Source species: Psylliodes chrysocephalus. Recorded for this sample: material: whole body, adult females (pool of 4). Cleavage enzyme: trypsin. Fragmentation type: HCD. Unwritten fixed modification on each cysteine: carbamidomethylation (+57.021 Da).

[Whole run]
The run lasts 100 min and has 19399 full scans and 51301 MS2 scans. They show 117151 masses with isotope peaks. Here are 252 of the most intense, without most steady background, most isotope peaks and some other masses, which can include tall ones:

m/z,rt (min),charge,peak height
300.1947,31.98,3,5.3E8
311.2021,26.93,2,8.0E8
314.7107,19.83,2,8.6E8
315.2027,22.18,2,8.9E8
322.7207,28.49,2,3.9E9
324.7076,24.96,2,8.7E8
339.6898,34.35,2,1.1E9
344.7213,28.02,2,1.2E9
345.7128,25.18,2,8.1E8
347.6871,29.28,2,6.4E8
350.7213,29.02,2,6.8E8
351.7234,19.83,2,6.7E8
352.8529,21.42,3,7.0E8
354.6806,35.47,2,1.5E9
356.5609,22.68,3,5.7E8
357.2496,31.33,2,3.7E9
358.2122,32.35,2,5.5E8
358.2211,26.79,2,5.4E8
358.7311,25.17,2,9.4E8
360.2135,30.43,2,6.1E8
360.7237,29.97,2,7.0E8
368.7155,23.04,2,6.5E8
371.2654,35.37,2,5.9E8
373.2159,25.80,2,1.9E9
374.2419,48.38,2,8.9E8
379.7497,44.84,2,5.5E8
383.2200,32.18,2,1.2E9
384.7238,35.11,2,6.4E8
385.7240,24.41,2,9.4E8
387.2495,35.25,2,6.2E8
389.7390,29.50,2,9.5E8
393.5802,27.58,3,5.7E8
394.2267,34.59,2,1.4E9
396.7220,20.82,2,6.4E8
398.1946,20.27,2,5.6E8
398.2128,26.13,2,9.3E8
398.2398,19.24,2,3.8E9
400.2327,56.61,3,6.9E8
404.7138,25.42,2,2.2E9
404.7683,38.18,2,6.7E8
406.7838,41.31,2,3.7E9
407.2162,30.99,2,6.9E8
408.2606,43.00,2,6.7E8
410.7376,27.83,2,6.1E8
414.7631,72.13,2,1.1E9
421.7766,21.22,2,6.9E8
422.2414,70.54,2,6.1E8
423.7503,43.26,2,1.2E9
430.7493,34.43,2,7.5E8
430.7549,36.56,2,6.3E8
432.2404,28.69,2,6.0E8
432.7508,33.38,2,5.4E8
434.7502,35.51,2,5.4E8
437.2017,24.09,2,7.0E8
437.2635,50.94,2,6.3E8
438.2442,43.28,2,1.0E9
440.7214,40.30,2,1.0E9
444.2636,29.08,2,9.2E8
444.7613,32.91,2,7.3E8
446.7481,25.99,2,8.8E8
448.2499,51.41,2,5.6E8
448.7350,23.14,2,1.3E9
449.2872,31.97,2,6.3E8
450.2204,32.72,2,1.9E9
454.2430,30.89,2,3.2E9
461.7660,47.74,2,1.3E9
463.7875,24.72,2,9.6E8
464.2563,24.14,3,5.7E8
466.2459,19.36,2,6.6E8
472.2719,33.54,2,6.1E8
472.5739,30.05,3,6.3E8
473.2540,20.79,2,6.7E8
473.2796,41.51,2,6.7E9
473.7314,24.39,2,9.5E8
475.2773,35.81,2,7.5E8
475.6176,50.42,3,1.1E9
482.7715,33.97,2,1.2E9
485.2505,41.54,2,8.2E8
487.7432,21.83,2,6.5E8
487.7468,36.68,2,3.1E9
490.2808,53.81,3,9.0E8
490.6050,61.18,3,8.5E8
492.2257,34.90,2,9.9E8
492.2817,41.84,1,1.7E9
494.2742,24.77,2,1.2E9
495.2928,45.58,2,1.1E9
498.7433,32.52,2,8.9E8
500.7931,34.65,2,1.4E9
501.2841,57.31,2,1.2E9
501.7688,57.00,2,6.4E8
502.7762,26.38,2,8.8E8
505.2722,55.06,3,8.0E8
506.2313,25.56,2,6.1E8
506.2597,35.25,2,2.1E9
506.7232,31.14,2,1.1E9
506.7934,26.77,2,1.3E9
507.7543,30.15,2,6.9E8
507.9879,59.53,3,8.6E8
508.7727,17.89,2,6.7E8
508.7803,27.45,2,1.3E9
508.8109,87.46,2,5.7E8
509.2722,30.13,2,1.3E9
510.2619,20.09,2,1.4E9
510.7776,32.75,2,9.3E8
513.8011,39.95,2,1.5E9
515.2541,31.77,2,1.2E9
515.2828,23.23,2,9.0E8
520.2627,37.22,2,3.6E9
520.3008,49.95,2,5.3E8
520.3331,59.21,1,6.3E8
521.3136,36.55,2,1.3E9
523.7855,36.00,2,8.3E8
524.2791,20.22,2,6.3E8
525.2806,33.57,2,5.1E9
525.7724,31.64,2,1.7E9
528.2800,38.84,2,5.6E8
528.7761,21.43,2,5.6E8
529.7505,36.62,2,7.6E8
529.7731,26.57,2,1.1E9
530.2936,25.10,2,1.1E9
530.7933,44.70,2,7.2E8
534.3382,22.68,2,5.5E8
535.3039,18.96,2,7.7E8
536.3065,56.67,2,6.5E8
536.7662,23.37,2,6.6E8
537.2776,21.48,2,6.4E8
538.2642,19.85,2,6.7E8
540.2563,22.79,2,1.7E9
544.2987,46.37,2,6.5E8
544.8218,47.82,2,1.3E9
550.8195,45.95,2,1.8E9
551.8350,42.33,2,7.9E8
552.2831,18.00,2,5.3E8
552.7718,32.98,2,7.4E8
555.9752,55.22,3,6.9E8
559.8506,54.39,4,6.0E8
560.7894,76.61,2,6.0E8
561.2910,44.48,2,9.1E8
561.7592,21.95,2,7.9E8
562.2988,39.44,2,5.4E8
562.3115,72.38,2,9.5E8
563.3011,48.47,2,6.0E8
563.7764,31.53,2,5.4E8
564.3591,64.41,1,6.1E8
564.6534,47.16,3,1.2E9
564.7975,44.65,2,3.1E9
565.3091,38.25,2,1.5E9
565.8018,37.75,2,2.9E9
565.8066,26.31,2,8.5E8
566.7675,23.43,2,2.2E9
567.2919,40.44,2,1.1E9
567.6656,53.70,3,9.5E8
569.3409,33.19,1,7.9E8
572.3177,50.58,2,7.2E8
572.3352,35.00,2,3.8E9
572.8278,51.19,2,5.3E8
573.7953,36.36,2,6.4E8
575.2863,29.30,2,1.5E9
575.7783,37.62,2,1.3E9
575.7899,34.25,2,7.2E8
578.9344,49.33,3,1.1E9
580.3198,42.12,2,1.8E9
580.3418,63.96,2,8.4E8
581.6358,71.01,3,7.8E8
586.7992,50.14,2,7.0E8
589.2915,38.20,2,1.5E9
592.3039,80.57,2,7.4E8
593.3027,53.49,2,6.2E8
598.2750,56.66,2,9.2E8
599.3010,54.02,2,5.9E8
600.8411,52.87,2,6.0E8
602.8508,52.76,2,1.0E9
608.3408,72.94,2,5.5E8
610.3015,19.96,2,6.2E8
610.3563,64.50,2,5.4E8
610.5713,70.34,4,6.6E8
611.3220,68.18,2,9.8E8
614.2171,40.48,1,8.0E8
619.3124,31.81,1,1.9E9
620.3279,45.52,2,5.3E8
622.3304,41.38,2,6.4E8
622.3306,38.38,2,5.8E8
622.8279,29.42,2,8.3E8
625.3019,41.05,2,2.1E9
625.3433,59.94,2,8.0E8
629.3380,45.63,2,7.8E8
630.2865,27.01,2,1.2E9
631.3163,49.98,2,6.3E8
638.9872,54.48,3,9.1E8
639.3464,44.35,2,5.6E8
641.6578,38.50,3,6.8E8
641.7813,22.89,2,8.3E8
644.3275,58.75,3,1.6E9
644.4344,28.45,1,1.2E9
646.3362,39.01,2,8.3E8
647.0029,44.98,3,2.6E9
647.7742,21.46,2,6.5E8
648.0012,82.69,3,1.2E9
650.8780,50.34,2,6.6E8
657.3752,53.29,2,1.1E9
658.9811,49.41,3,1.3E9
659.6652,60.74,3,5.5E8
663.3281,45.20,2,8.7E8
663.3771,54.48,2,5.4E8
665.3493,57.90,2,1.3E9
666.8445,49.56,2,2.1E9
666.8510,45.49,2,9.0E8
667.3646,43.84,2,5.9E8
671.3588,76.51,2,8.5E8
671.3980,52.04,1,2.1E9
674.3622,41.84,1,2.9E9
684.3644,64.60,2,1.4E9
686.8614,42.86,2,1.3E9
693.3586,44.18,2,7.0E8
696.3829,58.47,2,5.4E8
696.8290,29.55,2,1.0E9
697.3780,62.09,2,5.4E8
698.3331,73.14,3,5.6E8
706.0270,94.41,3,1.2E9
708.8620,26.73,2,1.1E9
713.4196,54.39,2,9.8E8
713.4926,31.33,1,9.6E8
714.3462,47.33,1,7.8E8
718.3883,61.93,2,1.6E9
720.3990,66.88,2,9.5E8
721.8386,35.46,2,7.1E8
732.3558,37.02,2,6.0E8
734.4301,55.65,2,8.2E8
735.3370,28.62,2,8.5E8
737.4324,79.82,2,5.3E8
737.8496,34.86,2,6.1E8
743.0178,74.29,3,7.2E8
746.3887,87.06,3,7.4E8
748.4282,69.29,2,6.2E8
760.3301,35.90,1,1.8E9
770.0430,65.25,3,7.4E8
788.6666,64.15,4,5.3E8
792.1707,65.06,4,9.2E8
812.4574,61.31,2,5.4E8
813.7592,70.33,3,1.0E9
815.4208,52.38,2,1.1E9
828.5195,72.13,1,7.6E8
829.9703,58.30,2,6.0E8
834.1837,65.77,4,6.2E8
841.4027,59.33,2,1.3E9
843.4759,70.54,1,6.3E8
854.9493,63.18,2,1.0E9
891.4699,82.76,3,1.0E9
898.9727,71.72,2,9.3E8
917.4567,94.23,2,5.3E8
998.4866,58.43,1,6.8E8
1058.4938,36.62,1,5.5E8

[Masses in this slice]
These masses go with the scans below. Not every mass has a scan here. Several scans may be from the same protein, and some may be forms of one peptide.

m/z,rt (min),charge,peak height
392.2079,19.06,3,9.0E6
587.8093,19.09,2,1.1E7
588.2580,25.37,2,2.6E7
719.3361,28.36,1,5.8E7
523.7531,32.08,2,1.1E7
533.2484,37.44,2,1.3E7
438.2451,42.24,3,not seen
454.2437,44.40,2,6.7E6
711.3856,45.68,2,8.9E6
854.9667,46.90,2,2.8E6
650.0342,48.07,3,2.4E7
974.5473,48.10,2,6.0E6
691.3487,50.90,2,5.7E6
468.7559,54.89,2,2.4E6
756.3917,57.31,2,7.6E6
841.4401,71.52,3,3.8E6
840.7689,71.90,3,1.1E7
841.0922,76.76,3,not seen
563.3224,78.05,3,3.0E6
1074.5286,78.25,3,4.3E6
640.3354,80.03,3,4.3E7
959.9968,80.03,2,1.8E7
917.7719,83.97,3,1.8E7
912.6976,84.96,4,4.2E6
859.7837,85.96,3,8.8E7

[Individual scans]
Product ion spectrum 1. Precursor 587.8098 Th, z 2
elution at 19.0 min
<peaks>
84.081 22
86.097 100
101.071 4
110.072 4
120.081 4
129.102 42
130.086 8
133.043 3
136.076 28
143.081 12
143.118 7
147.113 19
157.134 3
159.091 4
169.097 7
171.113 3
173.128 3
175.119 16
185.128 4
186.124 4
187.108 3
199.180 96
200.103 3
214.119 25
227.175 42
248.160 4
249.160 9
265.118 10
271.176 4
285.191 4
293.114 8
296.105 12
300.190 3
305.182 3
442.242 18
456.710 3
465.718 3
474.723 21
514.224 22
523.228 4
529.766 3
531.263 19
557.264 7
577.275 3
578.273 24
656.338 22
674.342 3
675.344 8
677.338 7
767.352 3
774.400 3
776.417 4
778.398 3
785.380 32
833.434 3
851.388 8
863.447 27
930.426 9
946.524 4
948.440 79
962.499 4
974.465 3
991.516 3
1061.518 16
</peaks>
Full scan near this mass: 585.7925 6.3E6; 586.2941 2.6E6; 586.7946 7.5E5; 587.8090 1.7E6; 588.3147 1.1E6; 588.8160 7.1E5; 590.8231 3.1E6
Interpreted peaks: y1 +K = 147.11, y2 +T = 248.16, y3 +G = 305.18, y4 +H = 442.24, y5 +D = 557.26, y6 +V = 656.34, y7 +E = 785.38, y8 +Y = 948.44, y8(2+) = 474.72, y9 +L = 1061.52, y9(2+) = 531.26, b2 +IL = 227.18, y1-H2O = 129.10, y1-NH3 = 130.09, y8-H2O = 930.43, y8-H2O(2+) = 465.72, a2 = 199.18, internal YE-CO = 265.12, internal YE = 293.11, imm(K-NH3) = 84.08, imm(L/I) = 86.10, imm(H) = 110.07, imm(Y) = 136.08
Interpretation: ILYEVDHGTK - 99%

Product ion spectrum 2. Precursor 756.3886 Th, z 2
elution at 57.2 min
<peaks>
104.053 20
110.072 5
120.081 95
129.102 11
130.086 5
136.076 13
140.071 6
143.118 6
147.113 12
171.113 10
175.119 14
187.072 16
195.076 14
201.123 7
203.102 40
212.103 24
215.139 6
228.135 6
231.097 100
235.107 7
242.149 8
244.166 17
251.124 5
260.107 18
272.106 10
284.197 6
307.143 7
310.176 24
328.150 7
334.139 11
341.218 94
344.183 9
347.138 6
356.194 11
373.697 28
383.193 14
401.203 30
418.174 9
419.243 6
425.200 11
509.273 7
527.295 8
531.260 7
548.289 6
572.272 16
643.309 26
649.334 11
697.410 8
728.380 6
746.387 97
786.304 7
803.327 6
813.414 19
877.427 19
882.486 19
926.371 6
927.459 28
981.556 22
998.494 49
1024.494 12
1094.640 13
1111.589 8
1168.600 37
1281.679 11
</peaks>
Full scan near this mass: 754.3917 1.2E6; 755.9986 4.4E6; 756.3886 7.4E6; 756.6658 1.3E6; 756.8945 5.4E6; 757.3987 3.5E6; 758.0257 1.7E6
Interpreted peaks: y1 +K = 147.11, y2 +Y = 310.18, y3 +D = 425.20, y4 +F = 572.27, y5 +A = 643.31, y7 +GI = 813.41, y8 +N = 927.46, y9 +A = 998.49, y10 +I = 1111.59, y11 +G = 1168.60, y12 +I = 1281.68, b2 +TE = 231.10, b3 +I = 344.18, b4 +G = 401.20, y1-H2O = 129.10, y1-NH3 = 130.09, b4-H2O = 383.19, a2 = 203.10, internal IG-CO = 143.12, internal IG = 171.11, internal GIA = 242.15, internal IGI = 284.20, internal AFD = 334.14, internal GIAN = 356.19, imm(F) = 120.08, imm(Y) = 136.08
Interpretation: TEIGIANGIAFDYK - 99%
Probable second peptide in the scan: ASMQLVNAGLWPPK (2+), giving y2 = 244.17, y3 = 341.22, b4 = 418.17, y4 = 527.30, b5 = 531.26, y8 = 882.49, y9 = 981.56, y10 = 1094.64

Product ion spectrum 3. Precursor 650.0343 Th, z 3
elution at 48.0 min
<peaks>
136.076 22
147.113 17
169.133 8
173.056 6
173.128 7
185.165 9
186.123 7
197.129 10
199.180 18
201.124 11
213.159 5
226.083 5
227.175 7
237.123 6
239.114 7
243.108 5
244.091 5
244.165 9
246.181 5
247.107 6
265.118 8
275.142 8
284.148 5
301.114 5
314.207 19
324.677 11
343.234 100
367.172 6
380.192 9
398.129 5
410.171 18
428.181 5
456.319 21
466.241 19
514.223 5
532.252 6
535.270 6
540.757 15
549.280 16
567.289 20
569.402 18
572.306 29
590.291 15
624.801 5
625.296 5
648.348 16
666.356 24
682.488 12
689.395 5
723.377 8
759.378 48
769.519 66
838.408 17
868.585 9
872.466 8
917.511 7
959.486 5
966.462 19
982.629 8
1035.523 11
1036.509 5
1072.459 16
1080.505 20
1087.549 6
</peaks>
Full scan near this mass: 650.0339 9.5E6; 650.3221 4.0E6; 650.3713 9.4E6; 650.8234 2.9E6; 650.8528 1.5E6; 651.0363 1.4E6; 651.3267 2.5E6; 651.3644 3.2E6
Interpreted peaks: y1 +K = 147.11, y2 +V = 246.18, y3 +P = 343.23, y4 +I = 456.32, y5 +I = 569.40, y6 +I = 682.49, y7 +S = 769.52, y8 +V = 868.59, y9 +N = 982.63, b2 +HT = 239.11, b3 +Q = 367.17, b4 +V = 466.24, b5 +T = 567.29, b5(2+) = 284.15, b6 +V = 666.36, b7 +G = 723.38, b8 +D = 838.41, b9 +Q = 966.46, b10 +N = 1080.51, b10(2+) = 540.76, b11(2+) +V = 590.29, b5-H2O = 549.28, b5-H2O(2+) = 275.14, b6-H2O = 648.35, b6-H2O(2+) = 324.68, b12-H2O(2+) = 624.80, b12-NH3(2+) = 625.30, internal PV-CO = 169.13, internal GD = 173.06, internal VT-CO = 173.13, internal PV = 197.13, internal II-CO = 199.18, internal VT = 201.12, internal II = 227.18, internal QN = 243.11, internal DQ = 244.09, internal GDQ = 301.11, internal SII = 314.21
Interpretation: HTQVTVGDQNVSIIIPVK - 99%
Probable second peptide in the scan: YTYLPFGEGPR (2+), giving b2 = 265.12, b3 = 428.18, y7 = 759.38, y8 = 872.47, y9 = 1035.52

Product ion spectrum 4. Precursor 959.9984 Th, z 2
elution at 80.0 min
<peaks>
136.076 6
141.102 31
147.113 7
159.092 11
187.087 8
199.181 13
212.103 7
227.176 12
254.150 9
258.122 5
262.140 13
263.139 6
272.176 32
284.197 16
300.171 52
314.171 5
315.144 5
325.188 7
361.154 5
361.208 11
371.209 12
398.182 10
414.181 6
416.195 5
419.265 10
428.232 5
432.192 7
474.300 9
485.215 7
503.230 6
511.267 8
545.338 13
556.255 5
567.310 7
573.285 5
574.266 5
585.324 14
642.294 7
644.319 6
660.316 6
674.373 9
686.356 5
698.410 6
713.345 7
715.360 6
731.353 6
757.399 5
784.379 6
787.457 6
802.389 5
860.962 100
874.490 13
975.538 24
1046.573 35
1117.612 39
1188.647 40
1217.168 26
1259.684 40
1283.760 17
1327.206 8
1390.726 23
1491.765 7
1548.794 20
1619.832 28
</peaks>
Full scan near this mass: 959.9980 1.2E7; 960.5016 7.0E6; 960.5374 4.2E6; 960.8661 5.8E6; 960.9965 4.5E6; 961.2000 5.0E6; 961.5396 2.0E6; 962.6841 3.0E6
Interpreted peaks: y1 +K = 147.11, y2 +D = 262.14, y3 +V = 361.21, y6 +EAL = 674.37, y7 +L = 787.46, y8 +S = 874.49, y9 +T = 975.54, y10 +A = 1046.57, y11 +A = 1117.61, y12 +A = 1188.65, y13 +A = 1259.68, y14 +M = 1390.73, y15 +T = 1491.77, y16 +G = 1548.79, y17 +A = 1619.83, b2 +IW = 300.17, b3 +A = 371.21, b4 +G = 428.23, b6 +TM = 660.32, b7 +A = 731.35, b8 +A = 802.39, b5-H2O = 511.27, b7-H2O = 713.35, b8-H2O = 784.38, a2 = 272.18, internal WA = 258.12, internal ALV = 284.20, internal LEA = 314.17, internal WAG = 315.14, internal AGTM = 361.15, internal WAGT = 416.20, imm(W) = 159.09
Interpretation: IWAGTMAAAATSLEALVDK - 99%

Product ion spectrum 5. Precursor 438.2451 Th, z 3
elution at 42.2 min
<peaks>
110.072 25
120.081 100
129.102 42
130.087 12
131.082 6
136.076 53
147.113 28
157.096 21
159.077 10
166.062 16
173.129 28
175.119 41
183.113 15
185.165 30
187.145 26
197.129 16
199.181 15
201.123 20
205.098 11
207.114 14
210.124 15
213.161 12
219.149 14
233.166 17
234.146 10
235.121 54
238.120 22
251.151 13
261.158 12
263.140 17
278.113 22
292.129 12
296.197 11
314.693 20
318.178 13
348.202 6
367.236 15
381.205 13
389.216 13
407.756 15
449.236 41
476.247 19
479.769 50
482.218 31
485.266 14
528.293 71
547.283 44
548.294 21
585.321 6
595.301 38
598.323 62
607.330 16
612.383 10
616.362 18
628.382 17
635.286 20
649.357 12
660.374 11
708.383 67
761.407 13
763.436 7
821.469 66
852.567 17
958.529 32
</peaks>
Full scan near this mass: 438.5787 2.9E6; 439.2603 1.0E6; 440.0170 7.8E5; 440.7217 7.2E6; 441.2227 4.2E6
Interpreted peaks: y1 +R = 175.12, y3 +CF = 482.22, y4 +I = 595.30, y5 +L = 708.38, y6 +L = 821.47, y7 +H = 958.53, y7(2+) = 479.77, y8(2+) +P = 528.29, y10(2+) +GT = 607.33, b2 +VG = 157.10, y10-H2O(2+) = 598.32, a2 = 129.10, internal GT-CO = 131.08, internal GT = 159.08, internal PH = 235.12, internal HL = 251.15, internal PHL = 348.20, imm(H) = 110.07, imm(F) = 120.08
Interpretation: VGTPHLLICFR - 99%
Probable second peptide in the scan: EVYNFLASAGNK (3+), giving y1 = 147.11, y3 = 318.18, y4 = 389.22, y5 = 476.25, y6 = 547.28

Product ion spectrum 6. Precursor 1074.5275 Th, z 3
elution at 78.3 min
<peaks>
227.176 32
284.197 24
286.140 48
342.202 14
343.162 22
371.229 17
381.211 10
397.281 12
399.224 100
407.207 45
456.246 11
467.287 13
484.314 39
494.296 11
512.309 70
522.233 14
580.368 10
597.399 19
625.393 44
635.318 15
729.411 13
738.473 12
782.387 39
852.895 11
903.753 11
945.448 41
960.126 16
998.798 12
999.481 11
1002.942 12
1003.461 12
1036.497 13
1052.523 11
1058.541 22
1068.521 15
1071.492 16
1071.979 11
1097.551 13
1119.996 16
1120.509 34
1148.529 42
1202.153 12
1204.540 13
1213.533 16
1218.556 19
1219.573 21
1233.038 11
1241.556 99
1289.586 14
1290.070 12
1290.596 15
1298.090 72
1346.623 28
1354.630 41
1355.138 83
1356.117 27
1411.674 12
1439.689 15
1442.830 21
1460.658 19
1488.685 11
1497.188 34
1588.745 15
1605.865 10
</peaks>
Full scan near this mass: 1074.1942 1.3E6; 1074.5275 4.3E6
Interpreted peaks: y3 +MTR = 407.21, y4 +D = 522.23, y5 +L = 635.32, y6 +F = 782.39, y7 +Y = 945.45, y8 +L = 1058.54, y9 +C = 1218.56, y10 +Q = 1346.62, y11 +N = 1460.66, y12 +K = 1588.75, y15(2+) +WDD = 1002.94, y16(2+) +H = 1071.49, y17(2+) +P = 1120.00, y18(2+) +G = 1148.53, y20(2+) +GE = 1241.56, y21(2+) +L = 1298.09, y22(2+) +L = 1354.63, y24(2+) +GL = 1439.69, y24(3+) = 960.13, y25(2+) +D = 1497.19, b2 +IL = 227.18, b3 +D = 342.20, b4 +G = 399.22, b5 +L = 512.31, b6 +L = 625.39, b7 +L = 738.47, b21(2+) = 1219.57, y19-NH3(2+) = 1204.54, y20-NH3(2+) = 1233.04, y21-NH3(2+) = 1289.59, y25-NH3(2+) = 1488.69, b4-H2O = 381.21, b5-H2O = 494.30, a4 = 371.23, a5 = 484.31, a6 = 597.40, internal GLL = 284.20, internal LDG = 286.14, internal GLLL = 397.28, y22(2+)+i = 1355.14
Interpretation: ILDGLLLGEGPHWDDKNQCLYFLDMTR at M+2 - 99%

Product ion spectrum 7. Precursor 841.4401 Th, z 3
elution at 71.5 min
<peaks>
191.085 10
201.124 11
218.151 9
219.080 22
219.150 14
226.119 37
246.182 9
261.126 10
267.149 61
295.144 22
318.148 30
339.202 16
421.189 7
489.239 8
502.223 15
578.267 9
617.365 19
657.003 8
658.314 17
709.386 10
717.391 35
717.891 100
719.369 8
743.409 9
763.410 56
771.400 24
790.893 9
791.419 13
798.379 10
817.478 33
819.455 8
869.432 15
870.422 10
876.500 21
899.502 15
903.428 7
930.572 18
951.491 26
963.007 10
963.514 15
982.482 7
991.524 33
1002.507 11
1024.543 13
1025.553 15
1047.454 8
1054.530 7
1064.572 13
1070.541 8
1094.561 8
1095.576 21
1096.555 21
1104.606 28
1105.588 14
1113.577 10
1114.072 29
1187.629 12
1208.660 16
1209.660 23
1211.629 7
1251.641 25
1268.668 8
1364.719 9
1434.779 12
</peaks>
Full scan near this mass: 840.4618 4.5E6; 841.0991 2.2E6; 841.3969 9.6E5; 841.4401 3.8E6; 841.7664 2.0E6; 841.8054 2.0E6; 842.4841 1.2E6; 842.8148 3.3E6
Interpreted peaks: y2 +AK = 218.15, y6 = 617.37, y8 +SI = 817.48, y9 +I = 930.57, y16(2+) = 819.46, y20(2+) = 963.51, y22(2+) +DV = 1070.54, y23(2+) +S = 1114.07, b2 +FF = 295.14, y2-NH3 = 201.12, b5-H2O = 578.27, b10-H2O(2+) = 502.22, a2 = 267.15
Interpretation: FFSDVSGGSHN(+0.98)GLDGLISISVNVAK at M+1 - 65%; else FFSDVSGGSHNGLDGLISISVNVAK at M+2 - 15%

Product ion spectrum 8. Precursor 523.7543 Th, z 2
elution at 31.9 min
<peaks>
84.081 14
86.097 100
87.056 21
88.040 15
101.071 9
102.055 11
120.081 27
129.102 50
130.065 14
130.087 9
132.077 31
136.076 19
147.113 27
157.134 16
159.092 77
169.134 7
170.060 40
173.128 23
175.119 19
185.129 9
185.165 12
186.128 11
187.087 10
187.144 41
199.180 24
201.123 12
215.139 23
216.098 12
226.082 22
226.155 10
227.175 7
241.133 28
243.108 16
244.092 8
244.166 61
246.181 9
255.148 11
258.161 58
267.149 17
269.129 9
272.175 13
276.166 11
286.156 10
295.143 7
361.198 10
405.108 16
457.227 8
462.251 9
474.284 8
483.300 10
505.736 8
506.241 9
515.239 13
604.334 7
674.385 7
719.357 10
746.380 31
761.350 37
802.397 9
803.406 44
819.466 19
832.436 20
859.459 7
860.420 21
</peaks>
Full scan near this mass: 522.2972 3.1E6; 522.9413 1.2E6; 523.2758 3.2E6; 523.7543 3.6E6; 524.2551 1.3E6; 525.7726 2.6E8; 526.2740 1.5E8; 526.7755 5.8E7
Interpreted peaks: y1 +K = 147.11, y2 +P = 244.17, y6 = 761.35, y7 +V = 860.42, b2 +WV = 286.16, y1-H2O = 129.10, y1-NH3 = 130.09, y2-H2O = 226.16, a2 = 258.16, precursor-NH3(2+) = 515.24, internal CDE = 405.11, imm(K-NH3) = 84.08, imm(L/I) = 86.10, imm(D) = 88.04, imm(E) = 102.06, imm(W) = 159.09
Interpretation: WVCDELPK - 99%

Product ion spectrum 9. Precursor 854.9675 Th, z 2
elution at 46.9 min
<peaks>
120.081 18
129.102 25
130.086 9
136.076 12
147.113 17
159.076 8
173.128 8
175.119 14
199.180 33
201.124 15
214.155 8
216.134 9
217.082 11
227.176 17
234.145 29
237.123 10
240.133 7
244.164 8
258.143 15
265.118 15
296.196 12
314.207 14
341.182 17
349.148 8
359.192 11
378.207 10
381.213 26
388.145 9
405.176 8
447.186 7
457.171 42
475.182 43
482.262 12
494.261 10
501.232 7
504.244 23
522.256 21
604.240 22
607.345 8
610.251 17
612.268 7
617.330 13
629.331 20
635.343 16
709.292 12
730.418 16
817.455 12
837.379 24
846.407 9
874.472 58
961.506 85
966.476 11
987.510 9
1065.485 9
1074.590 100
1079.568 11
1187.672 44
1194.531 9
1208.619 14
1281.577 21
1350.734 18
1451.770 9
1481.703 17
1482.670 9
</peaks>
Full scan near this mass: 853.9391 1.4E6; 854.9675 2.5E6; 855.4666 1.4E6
Interpreted peaks: y1 +R = 175.12, y6 = 730.42, y7 +S = 817.46, y8 +G = 874.47, y9 +S = 961.51, y10 +L = 1074.59, y11 +I = 1187.67, y12 +Y = 1350.73, y13 +T = 1451.77, b2 +TG = 159.08, b3 +V = 258.14, b4 +T = 359.19, b5 +Y = 522.26, b6 +I = 635.34, b3-H2O = 240.13, b4-H2O = 341.18, b5-H2O = 504.24, b6-H2O = 617.33, a5 = 494.26, a6 = 607.35, internal VT-CO = 173.13, internal IL-CO = 199.18, internal VT = 201.12, internal IL = 227.18, internal TY-CO = 237.12, internal TY = 265.12, internal ILS-H2O = 296.20, internal ILS = 314.21, imm(Y) = 136.08
Interpretation: TGVTYILSGSSQQVIR - 99%
Probable second peptide in the scan: SEGNIEIINVDYNTK (2+), giving y1 = 147.11, b2 = 217.08, b4 = 388.15, b5 = 501.23, y9 = 1079.57, y10 = 1208.62

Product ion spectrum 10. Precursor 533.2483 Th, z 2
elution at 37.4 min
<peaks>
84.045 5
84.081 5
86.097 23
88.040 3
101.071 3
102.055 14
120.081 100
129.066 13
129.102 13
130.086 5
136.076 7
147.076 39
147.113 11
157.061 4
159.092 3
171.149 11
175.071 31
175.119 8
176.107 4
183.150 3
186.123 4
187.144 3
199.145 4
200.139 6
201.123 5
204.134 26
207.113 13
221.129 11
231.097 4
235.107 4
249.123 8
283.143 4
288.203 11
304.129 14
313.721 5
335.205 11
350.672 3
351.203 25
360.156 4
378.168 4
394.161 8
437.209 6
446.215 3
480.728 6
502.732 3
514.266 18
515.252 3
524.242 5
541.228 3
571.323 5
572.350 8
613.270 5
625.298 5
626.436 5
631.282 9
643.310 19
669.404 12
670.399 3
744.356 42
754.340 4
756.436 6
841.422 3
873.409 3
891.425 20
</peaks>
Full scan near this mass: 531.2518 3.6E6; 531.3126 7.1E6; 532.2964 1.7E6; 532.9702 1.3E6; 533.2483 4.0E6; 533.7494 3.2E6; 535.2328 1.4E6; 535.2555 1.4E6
Interpreted peaks: y1 +K = 147.11, y2 +G = 204.13, y3 +F = 351.20, y4 +Y = 514.27, y5 +E = 643.31, y6 +T = 744.36, y7 +F = 891.43, y7(2+) = 446.22, b2 +SS = 175.07, y1-H2O = 129.10, y1-NH3 = 130.09, y2-H2O = 186.12, y4-NH3(2+) = 249.12, y5-H2O = 625.30, y7-H2O = 873.41, y7-H2O(2+) = 437.21, y8-H2O(2+) = 480.73, b2-H2O = 157.06, b3-H2O = 304.13, a2 = 147.08, precursor-H2O(2+) = 524.24, internal SF-CO = 207.11, internal TE = 231.10, internal SF = 235.11, internal FTE-H2O = 360.16, internal FTE = 378.17, internal TEY = 394.16, internal FTEY = 541.23, imm(E-H2O) = 84.05, imm(K-NH3) = 84.08, imm(E) = 102.06, imm(F) = 120.08, imm(Y) = 136.08
Interpretation: SSFTEYFGK - 99%

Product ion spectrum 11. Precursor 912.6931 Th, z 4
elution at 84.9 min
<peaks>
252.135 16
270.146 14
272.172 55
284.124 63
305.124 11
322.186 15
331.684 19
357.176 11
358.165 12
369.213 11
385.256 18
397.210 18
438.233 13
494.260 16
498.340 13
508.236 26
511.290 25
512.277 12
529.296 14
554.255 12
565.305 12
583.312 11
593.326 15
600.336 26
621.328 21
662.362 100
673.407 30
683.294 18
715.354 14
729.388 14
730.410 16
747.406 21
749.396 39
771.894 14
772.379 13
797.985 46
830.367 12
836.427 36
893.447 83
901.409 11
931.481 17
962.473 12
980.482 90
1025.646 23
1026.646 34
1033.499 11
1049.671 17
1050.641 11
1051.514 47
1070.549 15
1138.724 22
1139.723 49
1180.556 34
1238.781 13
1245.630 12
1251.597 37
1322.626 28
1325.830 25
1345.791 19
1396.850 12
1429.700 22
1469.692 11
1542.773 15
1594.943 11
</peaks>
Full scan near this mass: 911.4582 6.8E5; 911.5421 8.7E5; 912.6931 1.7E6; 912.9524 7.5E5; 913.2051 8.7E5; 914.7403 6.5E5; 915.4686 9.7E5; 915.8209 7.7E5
Interpreted peaks: y2 +FR = 322.19, y5 +GSV = 565.31, y6 +P = 662.36, y6(2+) = 331.68, y7 +S = 749.40, y8 +S = 836.43, y9 +G = 893.45, y10 +S = 980.48, y11 +A = 1051.51, y12 +E = 1180.56, y13 +A = 1251.60, y14 +A = 1322.63, y15 +F = 1469.69, b5 = 529.30, b6 +A = 600.34, b7 +F = 747.41, b14 = 1429.70, b15 +L = 1542.77, y10-H2O = 962.47, y11-H2O = 1033.50, b5-H2O = 511.29, b5-NH3 = 512.28, b6-NH3 = 583.31, b7-H2O = 729.39
Interpretation: QITSVAFGGPNLDELYVTSAN(+0.98)FAAEASGSSPGSVFR - 70%; else QITSVAFGGPNLDELYVTSANFAAEASGSSPGSVFR at M+1 - 15%

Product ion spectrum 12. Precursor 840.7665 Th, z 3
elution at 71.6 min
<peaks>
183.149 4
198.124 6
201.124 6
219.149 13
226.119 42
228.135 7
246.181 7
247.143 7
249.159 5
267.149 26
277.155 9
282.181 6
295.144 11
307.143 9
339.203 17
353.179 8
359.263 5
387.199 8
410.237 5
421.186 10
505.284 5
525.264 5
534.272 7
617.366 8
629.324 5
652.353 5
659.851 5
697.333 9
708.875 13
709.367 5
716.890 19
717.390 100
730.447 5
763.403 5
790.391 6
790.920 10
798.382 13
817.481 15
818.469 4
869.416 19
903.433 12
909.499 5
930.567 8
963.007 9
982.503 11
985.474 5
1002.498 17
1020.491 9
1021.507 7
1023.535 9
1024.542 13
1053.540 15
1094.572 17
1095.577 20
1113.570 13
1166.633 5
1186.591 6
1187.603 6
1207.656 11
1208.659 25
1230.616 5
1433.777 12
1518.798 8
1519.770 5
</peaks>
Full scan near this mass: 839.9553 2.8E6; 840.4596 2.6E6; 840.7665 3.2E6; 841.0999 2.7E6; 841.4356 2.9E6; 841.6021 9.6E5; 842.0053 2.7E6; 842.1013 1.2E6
Interpreted peaks: y6 = 617.37, y7 +I = 730.45, y8 +S = 817.48, y9 +I = 930.57, y20(2+) = 963.01, y23(2+) +SDV = 1113.57, b2 +FF = 295.14, b24(2+) = 1187.60, y2-NH3 = 201.12, a2 = 267.15
Interpretation: FFSDVSGGSHNGLDGLISISVNVAK - 90%

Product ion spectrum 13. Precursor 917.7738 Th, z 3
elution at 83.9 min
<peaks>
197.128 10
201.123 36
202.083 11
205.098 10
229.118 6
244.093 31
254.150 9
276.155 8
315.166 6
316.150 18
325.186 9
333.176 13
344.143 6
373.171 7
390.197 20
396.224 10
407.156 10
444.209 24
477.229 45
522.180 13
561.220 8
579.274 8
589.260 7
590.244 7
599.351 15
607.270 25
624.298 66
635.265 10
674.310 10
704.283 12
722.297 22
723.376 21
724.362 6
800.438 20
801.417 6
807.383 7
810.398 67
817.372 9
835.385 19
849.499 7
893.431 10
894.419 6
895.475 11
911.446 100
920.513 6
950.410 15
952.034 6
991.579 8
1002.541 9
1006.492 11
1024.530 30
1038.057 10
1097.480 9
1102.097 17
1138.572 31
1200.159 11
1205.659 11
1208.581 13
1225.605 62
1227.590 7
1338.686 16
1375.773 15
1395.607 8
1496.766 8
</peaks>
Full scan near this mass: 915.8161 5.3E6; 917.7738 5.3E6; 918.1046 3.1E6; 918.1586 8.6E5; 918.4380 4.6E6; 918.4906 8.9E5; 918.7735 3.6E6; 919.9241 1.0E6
Interpreted peaks: y2 +EK = 276.16, y3 +N = 390.20, y4 +S = 477.23, y5 +F = 624.30, y7 +SV = 810.40, y8 +T = 911.45, y9 +L = 1024.53, y10 +N = 1138.57, y11 +S = 1225.61, y12 +L = 1338.69, y14 +GT = 1496.77, b2 +SL = 201.12, b3 +D = 316.15, b4 +Q = 444.21, b5 +Y = 607.27, b6 +D = 722.30, b7 +I = 835.39, b8 +D = 950.41, b9 +F = 1097.48, y3-NH3 = 373.17, y8-H2O = 893.43, y8-NH3 = 894.42, y11-NH3 = 1208.58, y19-H2O(2+) = 1006.49, b5-H2O = 589.26, b5-NH3 = 590.24, b6-H2O = 704.28, b7-H2O = 817.37, b13-H2O = 1395.61, a5 = 579.27, a7 = 807.38, internal SN = 202.08, internal LD = 229.12, internal DQ = 244.09, internal LSN = 315.17, internal DID = 344.14, internal DQY = 407.16, internal DQYD = 522.18
Interpretation: SLDQYDIDFGTGTLSNLTSVFSNEK - 99%
Probable second peptide in the scan: FGFPVGAATLADEVGIDVAAHIGPNLAK (3+), giving b2 = 205.10, y6 = 599.35, y8 = 849.50, y12 = 1205.66, y14 = 1375.77

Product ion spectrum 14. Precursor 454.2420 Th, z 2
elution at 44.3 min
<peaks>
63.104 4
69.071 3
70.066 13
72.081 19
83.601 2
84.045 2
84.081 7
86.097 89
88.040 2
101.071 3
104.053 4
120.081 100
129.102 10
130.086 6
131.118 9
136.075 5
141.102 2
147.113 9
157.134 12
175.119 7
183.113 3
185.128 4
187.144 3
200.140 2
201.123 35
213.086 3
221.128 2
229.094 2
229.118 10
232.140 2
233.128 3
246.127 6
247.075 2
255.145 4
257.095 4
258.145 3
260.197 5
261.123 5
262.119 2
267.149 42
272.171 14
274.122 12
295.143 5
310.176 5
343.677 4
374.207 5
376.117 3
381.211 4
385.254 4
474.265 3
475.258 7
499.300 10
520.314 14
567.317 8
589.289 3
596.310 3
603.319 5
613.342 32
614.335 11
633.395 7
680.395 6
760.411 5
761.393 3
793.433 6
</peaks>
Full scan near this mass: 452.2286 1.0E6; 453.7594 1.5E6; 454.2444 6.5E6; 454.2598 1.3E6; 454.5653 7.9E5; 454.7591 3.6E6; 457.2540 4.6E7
Interpreted peaks: no ion series assigned
Interpretation: no peptide assigned

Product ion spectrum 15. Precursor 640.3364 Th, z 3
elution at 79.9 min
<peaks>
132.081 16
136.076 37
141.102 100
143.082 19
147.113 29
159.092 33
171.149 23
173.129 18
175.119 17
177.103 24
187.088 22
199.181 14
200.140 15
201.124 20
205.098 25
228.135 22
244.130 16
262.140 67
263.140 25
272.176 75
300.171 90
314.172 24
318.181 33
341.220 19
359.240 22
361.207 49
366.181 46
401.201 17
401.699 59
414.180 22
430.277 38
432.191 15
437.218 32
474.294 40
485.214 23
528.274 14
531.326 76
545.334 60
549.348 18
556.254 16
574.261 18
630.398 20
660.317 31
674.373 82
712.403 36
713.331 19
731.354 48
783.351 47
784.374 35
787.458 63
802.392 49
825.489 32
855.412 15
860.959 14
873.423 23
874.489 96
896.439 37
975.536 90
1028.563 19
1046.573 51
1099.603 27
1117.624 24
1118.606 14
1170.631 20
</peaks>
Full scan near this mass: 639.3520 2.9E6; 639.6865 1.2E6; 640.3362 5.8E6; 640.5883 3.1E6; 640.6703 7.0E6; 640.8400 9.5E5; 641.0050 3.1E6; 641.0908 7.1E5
The same neutral mass as scan 4, at another charge and at about the same time. Recurring here: that scan's y1, y2, y3, y6, y7, y8, y9 and y10.
Interpreted peaks: y1 +K = 147.11, y2 +D = 262.14, y3 +V = 361.21, y4 +L = 474.29, y5 +A = 545.33, y6 +E = 674.37, y7 +L = 787.46, y8 +S = 874.49, y9 +T = 975.54, y10 +A = 1046.57, b2 +IW = 300.17, b6 = 660.32, b7 +A = 731.35, b8 +A = 802.39, b9 +A = 873.42, y2-H2O = 244.13, y10-H2O = 1028.56, y11-H2O = 1099.60, y12-H2O = 1170.63, b8-H2O = 784.37, b9-H2O = 855.41, a2 = 272.18, internal AA = 143.08, internal SL-CO = 173.13, internal SL = 201.12, internal LEA = 314.17, internal SLEA = 401.20, imm(W) = 159.09
Interpretation: IWAGTMAAAATSLEALVDK - 99%

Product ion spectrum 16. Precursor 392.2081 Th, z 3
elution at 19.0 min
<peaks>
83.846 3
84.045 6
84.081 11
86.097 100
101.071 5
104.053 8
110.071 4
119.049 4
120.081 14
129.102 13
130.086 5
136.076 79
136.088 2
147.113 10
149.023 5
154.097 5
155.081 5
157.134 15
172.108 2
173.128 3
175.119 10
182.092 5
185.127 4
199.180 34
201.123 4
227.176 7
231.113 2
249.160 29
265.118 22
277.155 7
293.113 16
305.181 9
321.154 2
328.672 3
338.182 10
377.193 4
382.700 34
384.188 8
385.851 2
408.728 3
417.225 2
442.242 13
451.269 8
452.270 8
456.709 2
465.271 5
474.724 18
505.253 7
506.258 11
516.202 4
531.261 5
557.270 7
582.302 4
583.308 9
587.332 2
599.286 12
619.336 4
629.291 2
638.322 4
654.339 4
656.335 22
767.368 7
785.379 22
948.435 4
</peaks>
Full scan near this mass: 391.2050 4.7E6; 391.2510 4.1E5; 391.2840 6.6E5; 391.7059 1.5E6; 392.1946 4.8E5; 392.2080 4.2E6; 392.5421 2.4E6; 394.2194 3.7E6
Same neutral mass as scan 1, at another charge and at about the same time. Recurring here: that scan's y3, y4, y5, y6, y7, y8, y8(2+) and y9(2+).
Interpreted peaks: y1 +K = 147.11, y3 +GT = 305.18, y4 +H = 442.24, y5 +D = 557.27, y6 +V = 656.34, y6(2+) = 328.67, y7 +E = 785.38, y8 +Y = 948.44, y8(2+) = 474.72, y9(2+) +L = 531.26, b2 +IL = 227.18, y1-H2O = 129.10, y1-NH3 = 130.09, y6-H2O = 638.32, y7-H2O = 767.37, y7-H2O(2+) = 384.19, a2 = 199.18, internal LY-CO = 249.16, internal YE-CO = 265.12, internal LY = 277.16, internal YE = 293.11, imm(E-H2O) = 84.05, imm(K-NH3) = 84.08, imm(L/I) = 86.10, imm(H) = 110.07, imm(Y) = 136.08
Interpretation: ILYEVDHGTK - 99%

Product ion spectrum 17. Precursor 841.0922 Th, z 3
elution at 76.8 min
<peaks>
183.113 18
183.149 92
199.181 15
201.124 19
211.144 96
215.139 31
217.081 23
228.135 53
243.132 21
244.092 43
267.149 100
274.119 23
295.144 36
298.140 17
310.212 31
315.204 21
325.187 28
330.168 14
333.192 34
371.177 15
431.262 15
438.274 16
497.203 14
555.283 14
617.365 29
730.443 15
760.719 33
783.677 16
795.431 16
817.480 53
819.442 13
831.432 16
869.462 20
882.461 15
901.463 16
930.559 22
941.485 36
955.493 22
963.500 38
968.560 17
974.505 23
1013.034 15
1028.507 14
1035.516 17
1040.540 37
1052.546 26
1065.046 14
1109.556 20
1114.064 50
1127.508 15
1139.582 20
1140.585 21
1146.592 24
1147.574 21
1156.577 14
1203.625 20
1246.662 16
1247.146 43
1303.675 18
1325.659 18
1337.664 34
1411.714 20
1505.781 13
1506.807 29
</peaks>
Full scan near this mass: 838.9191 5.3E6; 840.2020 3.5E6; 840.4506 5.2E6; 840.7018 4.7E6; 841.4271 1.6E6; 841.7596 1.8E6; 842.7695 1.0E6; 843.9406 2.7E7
Compared with scan 12, the neutral mass is about 0.98 Da heavier. Shared peaks include scan 12's b2, y6, y7, y8 and y9. Shifted by that mass, divided by the ion's charge: scan 12's y20(2+) to 963.50, y23(2+) to 1114.06.
Interpreted peaks: y4 = 431.26, y6 +SV = 617.37, y7 +I = 730.44, y8 +S = 817.48, y9 +I = 930.56, y16(2+) = 819.44, y20(2+) = 963.50, y21(2+) +V = 1013.03, y23(2+) +SD = 1114.06, b2 +FF = 295.14, b4 +SD = 497.20, y2-NH3 = 201.12, y18-H2O(2+) = 882.46, a2 = 267.15
Interpretation: FFSDVSGGSHN(+0.98)GLDGLISISVNVAK - 80%

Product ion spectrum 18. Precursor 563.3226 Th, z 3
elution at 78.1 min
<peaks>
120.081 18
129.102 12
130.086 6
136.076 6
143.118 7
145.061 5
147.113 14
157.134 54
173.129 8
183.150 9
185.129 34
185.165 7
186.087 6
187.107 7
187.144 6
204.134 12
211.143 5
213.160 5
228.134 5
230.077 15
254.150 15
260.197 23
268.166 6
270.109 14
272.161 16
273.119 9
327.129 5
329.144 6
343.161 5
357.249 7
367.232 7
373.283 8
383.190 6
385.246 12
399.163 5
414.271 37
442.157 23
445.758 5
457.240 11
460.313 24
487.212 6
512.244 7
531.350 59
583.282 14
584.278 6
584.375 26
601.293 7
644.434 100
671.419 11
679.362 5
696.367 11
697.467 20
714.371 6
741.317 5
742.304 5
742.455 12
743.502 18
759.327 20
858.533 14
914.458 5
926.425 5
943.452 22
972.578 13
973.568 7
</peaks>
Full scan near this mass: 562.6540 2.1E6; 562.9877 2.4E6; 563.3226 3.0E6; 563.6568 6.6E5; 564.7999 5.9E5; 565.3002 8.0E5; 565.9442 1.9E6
Interpreted peaks: y1 +K = 147.11, y2 +L = 260.20, y3 +I = 373.28, y3(2+) = 187.14, y4 +S = 460.31, y5 +A = 531.35, y6 +I = 644.43, y7 +V = 743.50, y8 +D = 858.53, y9 +N = 972.58, b2 +AL = 185.13, b3 +S = 272.16, b5 +GQ = 457.24, b7 +GS = 601.29, b10 +IND = 943.45, y1-H2O = 129.10, y1-NH3 = 130.09, b3-H2O = 254.15, b7-H2O = 583.28, b8-H2O = 696.37, b10-NH3 = 926.43, a2 = 157.13, internal SG = 145.06, internal VI-CO = 185.17, internal GQ = 186.09, internal VI = 213.16, internal IN = 228.13, internal ND = 230.08, internal SGQ = 273.12, internal NDV = 329.14, internal IND = 343.16, internal IASI = 385.25
Interpretation: ALSGQGSINDVIASILK at M+2 - 99%

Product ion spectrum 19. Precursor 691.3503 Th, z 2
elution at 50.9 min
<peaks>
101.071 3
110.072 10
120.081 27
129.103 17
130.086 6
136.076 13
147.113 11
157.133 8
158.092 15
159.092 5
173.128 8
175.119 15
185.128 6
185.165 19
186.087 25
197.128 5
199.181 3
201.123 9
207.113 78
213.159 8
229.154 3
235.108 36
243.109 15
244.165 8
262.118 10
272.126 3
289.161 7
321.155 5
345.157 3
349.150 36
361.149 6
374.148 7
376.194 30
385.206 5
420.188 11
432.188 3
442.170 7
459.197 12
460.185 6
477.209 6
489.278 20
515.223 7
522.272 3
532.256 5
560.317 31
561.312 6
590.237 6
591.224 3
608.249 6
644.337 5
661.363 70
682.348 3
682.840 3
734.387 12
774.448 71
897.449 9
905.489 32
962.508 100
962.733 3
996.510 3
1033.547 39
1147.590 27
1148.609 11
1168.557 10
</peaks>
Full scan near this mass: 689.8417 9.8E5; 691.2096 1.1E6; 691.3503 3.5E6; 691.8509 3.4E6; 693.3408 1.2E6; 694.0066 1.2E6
Interpreted peaks: y1 +R = 175.12, y2 +N = 289.16, y3 +S = 376.19, y4 +L = 489.28, y5 +A = 560.32, y6 +T = 661.36, y7 +L = 774.45, y8 +M = 905.49, y9 +G = 962.51, y10 +A = 1033.55, y11 +N = 1147.59, b2 +SF = 235.11, b3 +N = 349.15, b4 +A = 420.19, b5 +G = 477.21, b6 +M = 608.25, y1-NH3 = 158.09, y6-NH3 = 644.34, b5-H2O = 459.20, b5-NH3 = 460.19, b6-H2O = 590.24, b6-NH3 = 591.22, a2 = 207.11, a3 = 321.16, precursor-H2O(2+) = 682.35, precursor-NH3(2+) = 682.84, internal AL-CO = 157.13, internal LS-CO = 173.13, internal AL = 185.13, internal NA = 186.09, internal LS = 201.12, internal NAG = 243.11, internal FN = 262.12, internal NAGM = 374.15, imm(F) = 120.08
Interpretation: SFNAGMLTALSNR - 99%

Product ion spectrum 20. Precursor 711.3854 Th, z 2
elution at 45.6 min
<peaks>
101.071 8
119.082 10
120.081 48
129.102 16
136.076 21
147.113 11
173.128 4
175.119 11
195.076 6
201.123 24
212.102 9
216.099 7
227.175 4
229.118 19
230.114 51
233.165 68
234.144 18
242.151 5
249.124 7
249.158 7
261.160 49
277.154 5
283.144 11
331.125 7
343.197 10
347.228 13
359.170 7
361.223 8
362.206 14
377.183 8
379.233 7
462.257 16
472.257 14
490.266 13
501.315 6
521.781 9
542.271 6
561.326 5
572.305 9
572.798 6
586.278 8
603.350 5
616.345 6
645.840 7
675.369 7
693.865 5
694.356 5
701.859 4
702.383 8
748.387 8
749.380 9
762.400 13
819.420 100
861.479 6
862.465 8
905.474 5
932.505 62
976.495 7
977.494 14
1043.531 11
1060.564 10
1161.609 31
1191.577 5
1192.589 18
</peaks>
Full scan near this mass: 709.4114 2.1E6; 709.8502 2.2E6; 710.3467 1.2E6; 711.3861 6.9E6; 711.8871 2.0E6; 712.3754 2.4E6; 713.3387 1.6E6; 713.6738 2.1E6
Interpreted peaks: y1 +K = 147.11, y2 +S = 234.14, y3 +L = 347.23, y4 +D = 462.26, y5 +V = 561.33, y6 +N = 675.37, y7 +S = 762.40, y8 +G = 819.42, y9 +I = 932.51, y10 +Q = 1060.56, y11 +T = 1161.61, b2 +LF = 261.16, b3 +T = 362.21, b4 +Q = 490.27, b5 +I = 603.35, y1-H2O = 129.10, y10-NH3 = 1043.53, y10-H2O(2+) = 521.78, y11-H2O(2+) = 572.31, y11-NH3(2+) = 572.80, y12-H2O(2+) = 645.84, b4-H2O = 472.26, a2 = 233.17, precursor-H2O(2+) = 702.38, internal LS-CO = 173.13, internal LS = 201.12, internal TQ-H2O = 212.10, internal DL = 229.12, internal TQ = 230.11, internal QI = 242.15, internal FT = 249.12, internal TQI = 343.20, internal FTQ-H2O = 359.17, internal FTQ = 377.18, imm(Q) = 101.07, imm(F) = 120.08
Interpretation: LFTQIGSNVDLSK - 99%

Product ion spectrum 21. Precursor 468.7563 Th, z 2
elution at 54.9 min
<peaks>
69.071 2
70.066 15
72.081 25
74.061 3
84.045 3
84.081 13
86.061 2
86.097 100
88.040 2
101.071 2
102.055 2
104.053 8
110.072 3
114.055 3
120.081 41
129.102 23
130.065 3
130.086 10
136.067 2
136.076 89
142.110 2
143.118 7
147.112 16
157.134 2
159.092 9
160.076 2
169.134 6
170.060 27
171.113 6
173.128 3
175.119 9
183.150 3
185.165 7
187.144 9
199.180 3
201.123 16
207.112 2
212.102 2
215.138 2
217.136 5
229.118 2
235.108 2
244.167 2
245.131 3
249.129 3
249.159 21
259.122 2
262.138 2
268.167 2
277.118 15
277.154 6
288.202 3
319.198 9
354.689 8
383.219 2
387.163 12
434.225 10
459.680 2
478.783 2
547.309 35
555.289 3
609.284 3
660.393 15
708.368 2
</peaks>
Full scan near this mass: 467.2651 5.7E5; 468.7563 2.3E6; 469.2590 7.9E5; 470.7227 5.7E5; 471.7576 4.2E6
Interpreted peaks: y1 +K = 147.11, y3 +TA = 319.20, y4 +D = 434.23, y5 +I = 547.31, y6 +I = 660.39, b1 +(+42.01)-A = 114.06, b2 +Y = 277.12, y1-H2O = 129.10, y1-NH3 = 130.09, y2-NH3 = 201.12, a1 = 86.06, internal ID = 229.12, internal YI-CO = 249.16, internal YI = 277.15, imm(T) = 74.06, imm(K-NH3) = 84.08, imm(L/I) = 86.10, imm(D) = 88.04, imm(Y) = 136.08
Interpretation: (+42.01)-AYIIDTAK - 99%

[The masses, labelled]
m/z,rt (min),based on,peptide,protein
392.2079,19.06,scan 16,ILYEVDHGTK,Regucalcin (A0A9P0CXQ7)
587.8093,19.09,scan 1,ILYEVDHGTK,Regucalcin (A0A9P0CXQ7)
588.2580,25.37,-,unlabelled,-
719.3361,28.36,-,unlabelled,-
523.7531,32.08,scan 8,WVCDELPK,Uncharacterized protein (A0A9P0CCF4)
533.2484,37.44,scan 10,SSFTEYFGK,Uncharacterized protein (A0A9P0CCF4)
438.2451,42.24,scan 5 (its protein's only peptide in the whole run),VGTPHLLICFR,Ku domain-containing protein (A0A9P0CL93) (rests on one peptide)
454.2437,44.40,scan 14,unlabelled,-
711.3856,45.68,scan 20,LFTQIGSNVDLSK,Uncharacterized protein (A0A9P0CCF4)
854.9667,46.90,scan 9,TGVTYILSGSSQQVIR,Uncharacterized protein (A0A9P0CCF4)
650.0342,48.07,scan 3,HTQVTVGDQNVSIIIPVK,Regucalcin (A0A9P0CXQ7)
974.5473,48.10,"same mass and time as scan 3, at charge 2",HTQVTVGDQNVSIIIPVK,Regucalcin (A0A9P0CXQ7)
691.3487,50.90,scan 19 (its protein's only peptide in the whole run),SFNAGMLTALSNR,nad5 (rests on one peptide)
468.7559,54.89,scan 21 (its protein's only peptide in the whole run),(+42.01)-AYIIDTAK,Glutamate/phenylalanine/leucine/valine/L-tryptophan dehydrogenase C-terminal domain-containing protein (A0A9P0DAL0) (rests on one peptide)
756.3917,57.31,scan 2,TEIGIANGIAFDYK,Regucalcin (A0A9P0CXQ7)
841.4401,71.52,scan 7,FFSDVSGGSHN(+0.98)GLDGLISISVNVAK at M+1 (uncertain),Uncharacterized protein (A0A9P0CCF4)
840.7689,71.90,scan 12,FFSDVSGGSHNGLDGLISISVNVAK,Uncharacterized protein (A0A9P0CCF4)
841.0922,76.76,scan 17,FFSDVSGGSHN(+0.98)GLDGLISISVNVAK (uncertain),"Uncharacterized protein (A0A9P0CCF4), if the peptide is right"
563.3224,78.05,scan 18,ALSGQGSINDVIASILK at M+2,Uncharacterized protein (A0A9P0CCF4)
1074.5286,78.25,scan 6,ILDGLLLGEGPHWDDKNQCLYFLDMTR at M+2,Regucalcin (A0A9P0CXQ7)
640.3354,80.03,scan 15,IWAGTMAAAATSLEALVDK,Regucalcin (A0A9P0CXQ7)
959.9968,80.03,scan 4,IWAGTMAAAATSLEALVDK,Regucalcin (A0A9P0CXQ7)
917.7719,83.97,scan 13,SLDQYDIDFGTGTLSNLTSVFSNEK,Regucalcin (A0A9P0CXQ7)
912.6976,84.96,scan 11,QITSVAFGGPNLDELYVTSAN(+0.98)FAAEASGSSPGSVFR (uncertain),Regucalcin (A0A9P0CXQ7)
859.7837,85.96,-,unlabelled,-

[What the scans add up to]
- Scans 1, 2, 3, 4, 6, 11, 13, 15 and 16: 7 peptides of Regucalcin (PSYICH_LOCUS8466, A0A9P0CXQ7). These scans cover residues 8-34, 47-64, 95-104, 118-136, 153-166, 179-203 and 254-289 of its 305 residues.
- Scans 7, 8, 9, 10, 12, 18 and 20: 6 peptides of Uncharacterized protein (PSYICH_LOCUS576, A0A9P0CCF4). These scans cover residues 156-163, 213-228, 245-253, 376-388 and 403-444 of its 867 residues. Scan 17 may belong here too.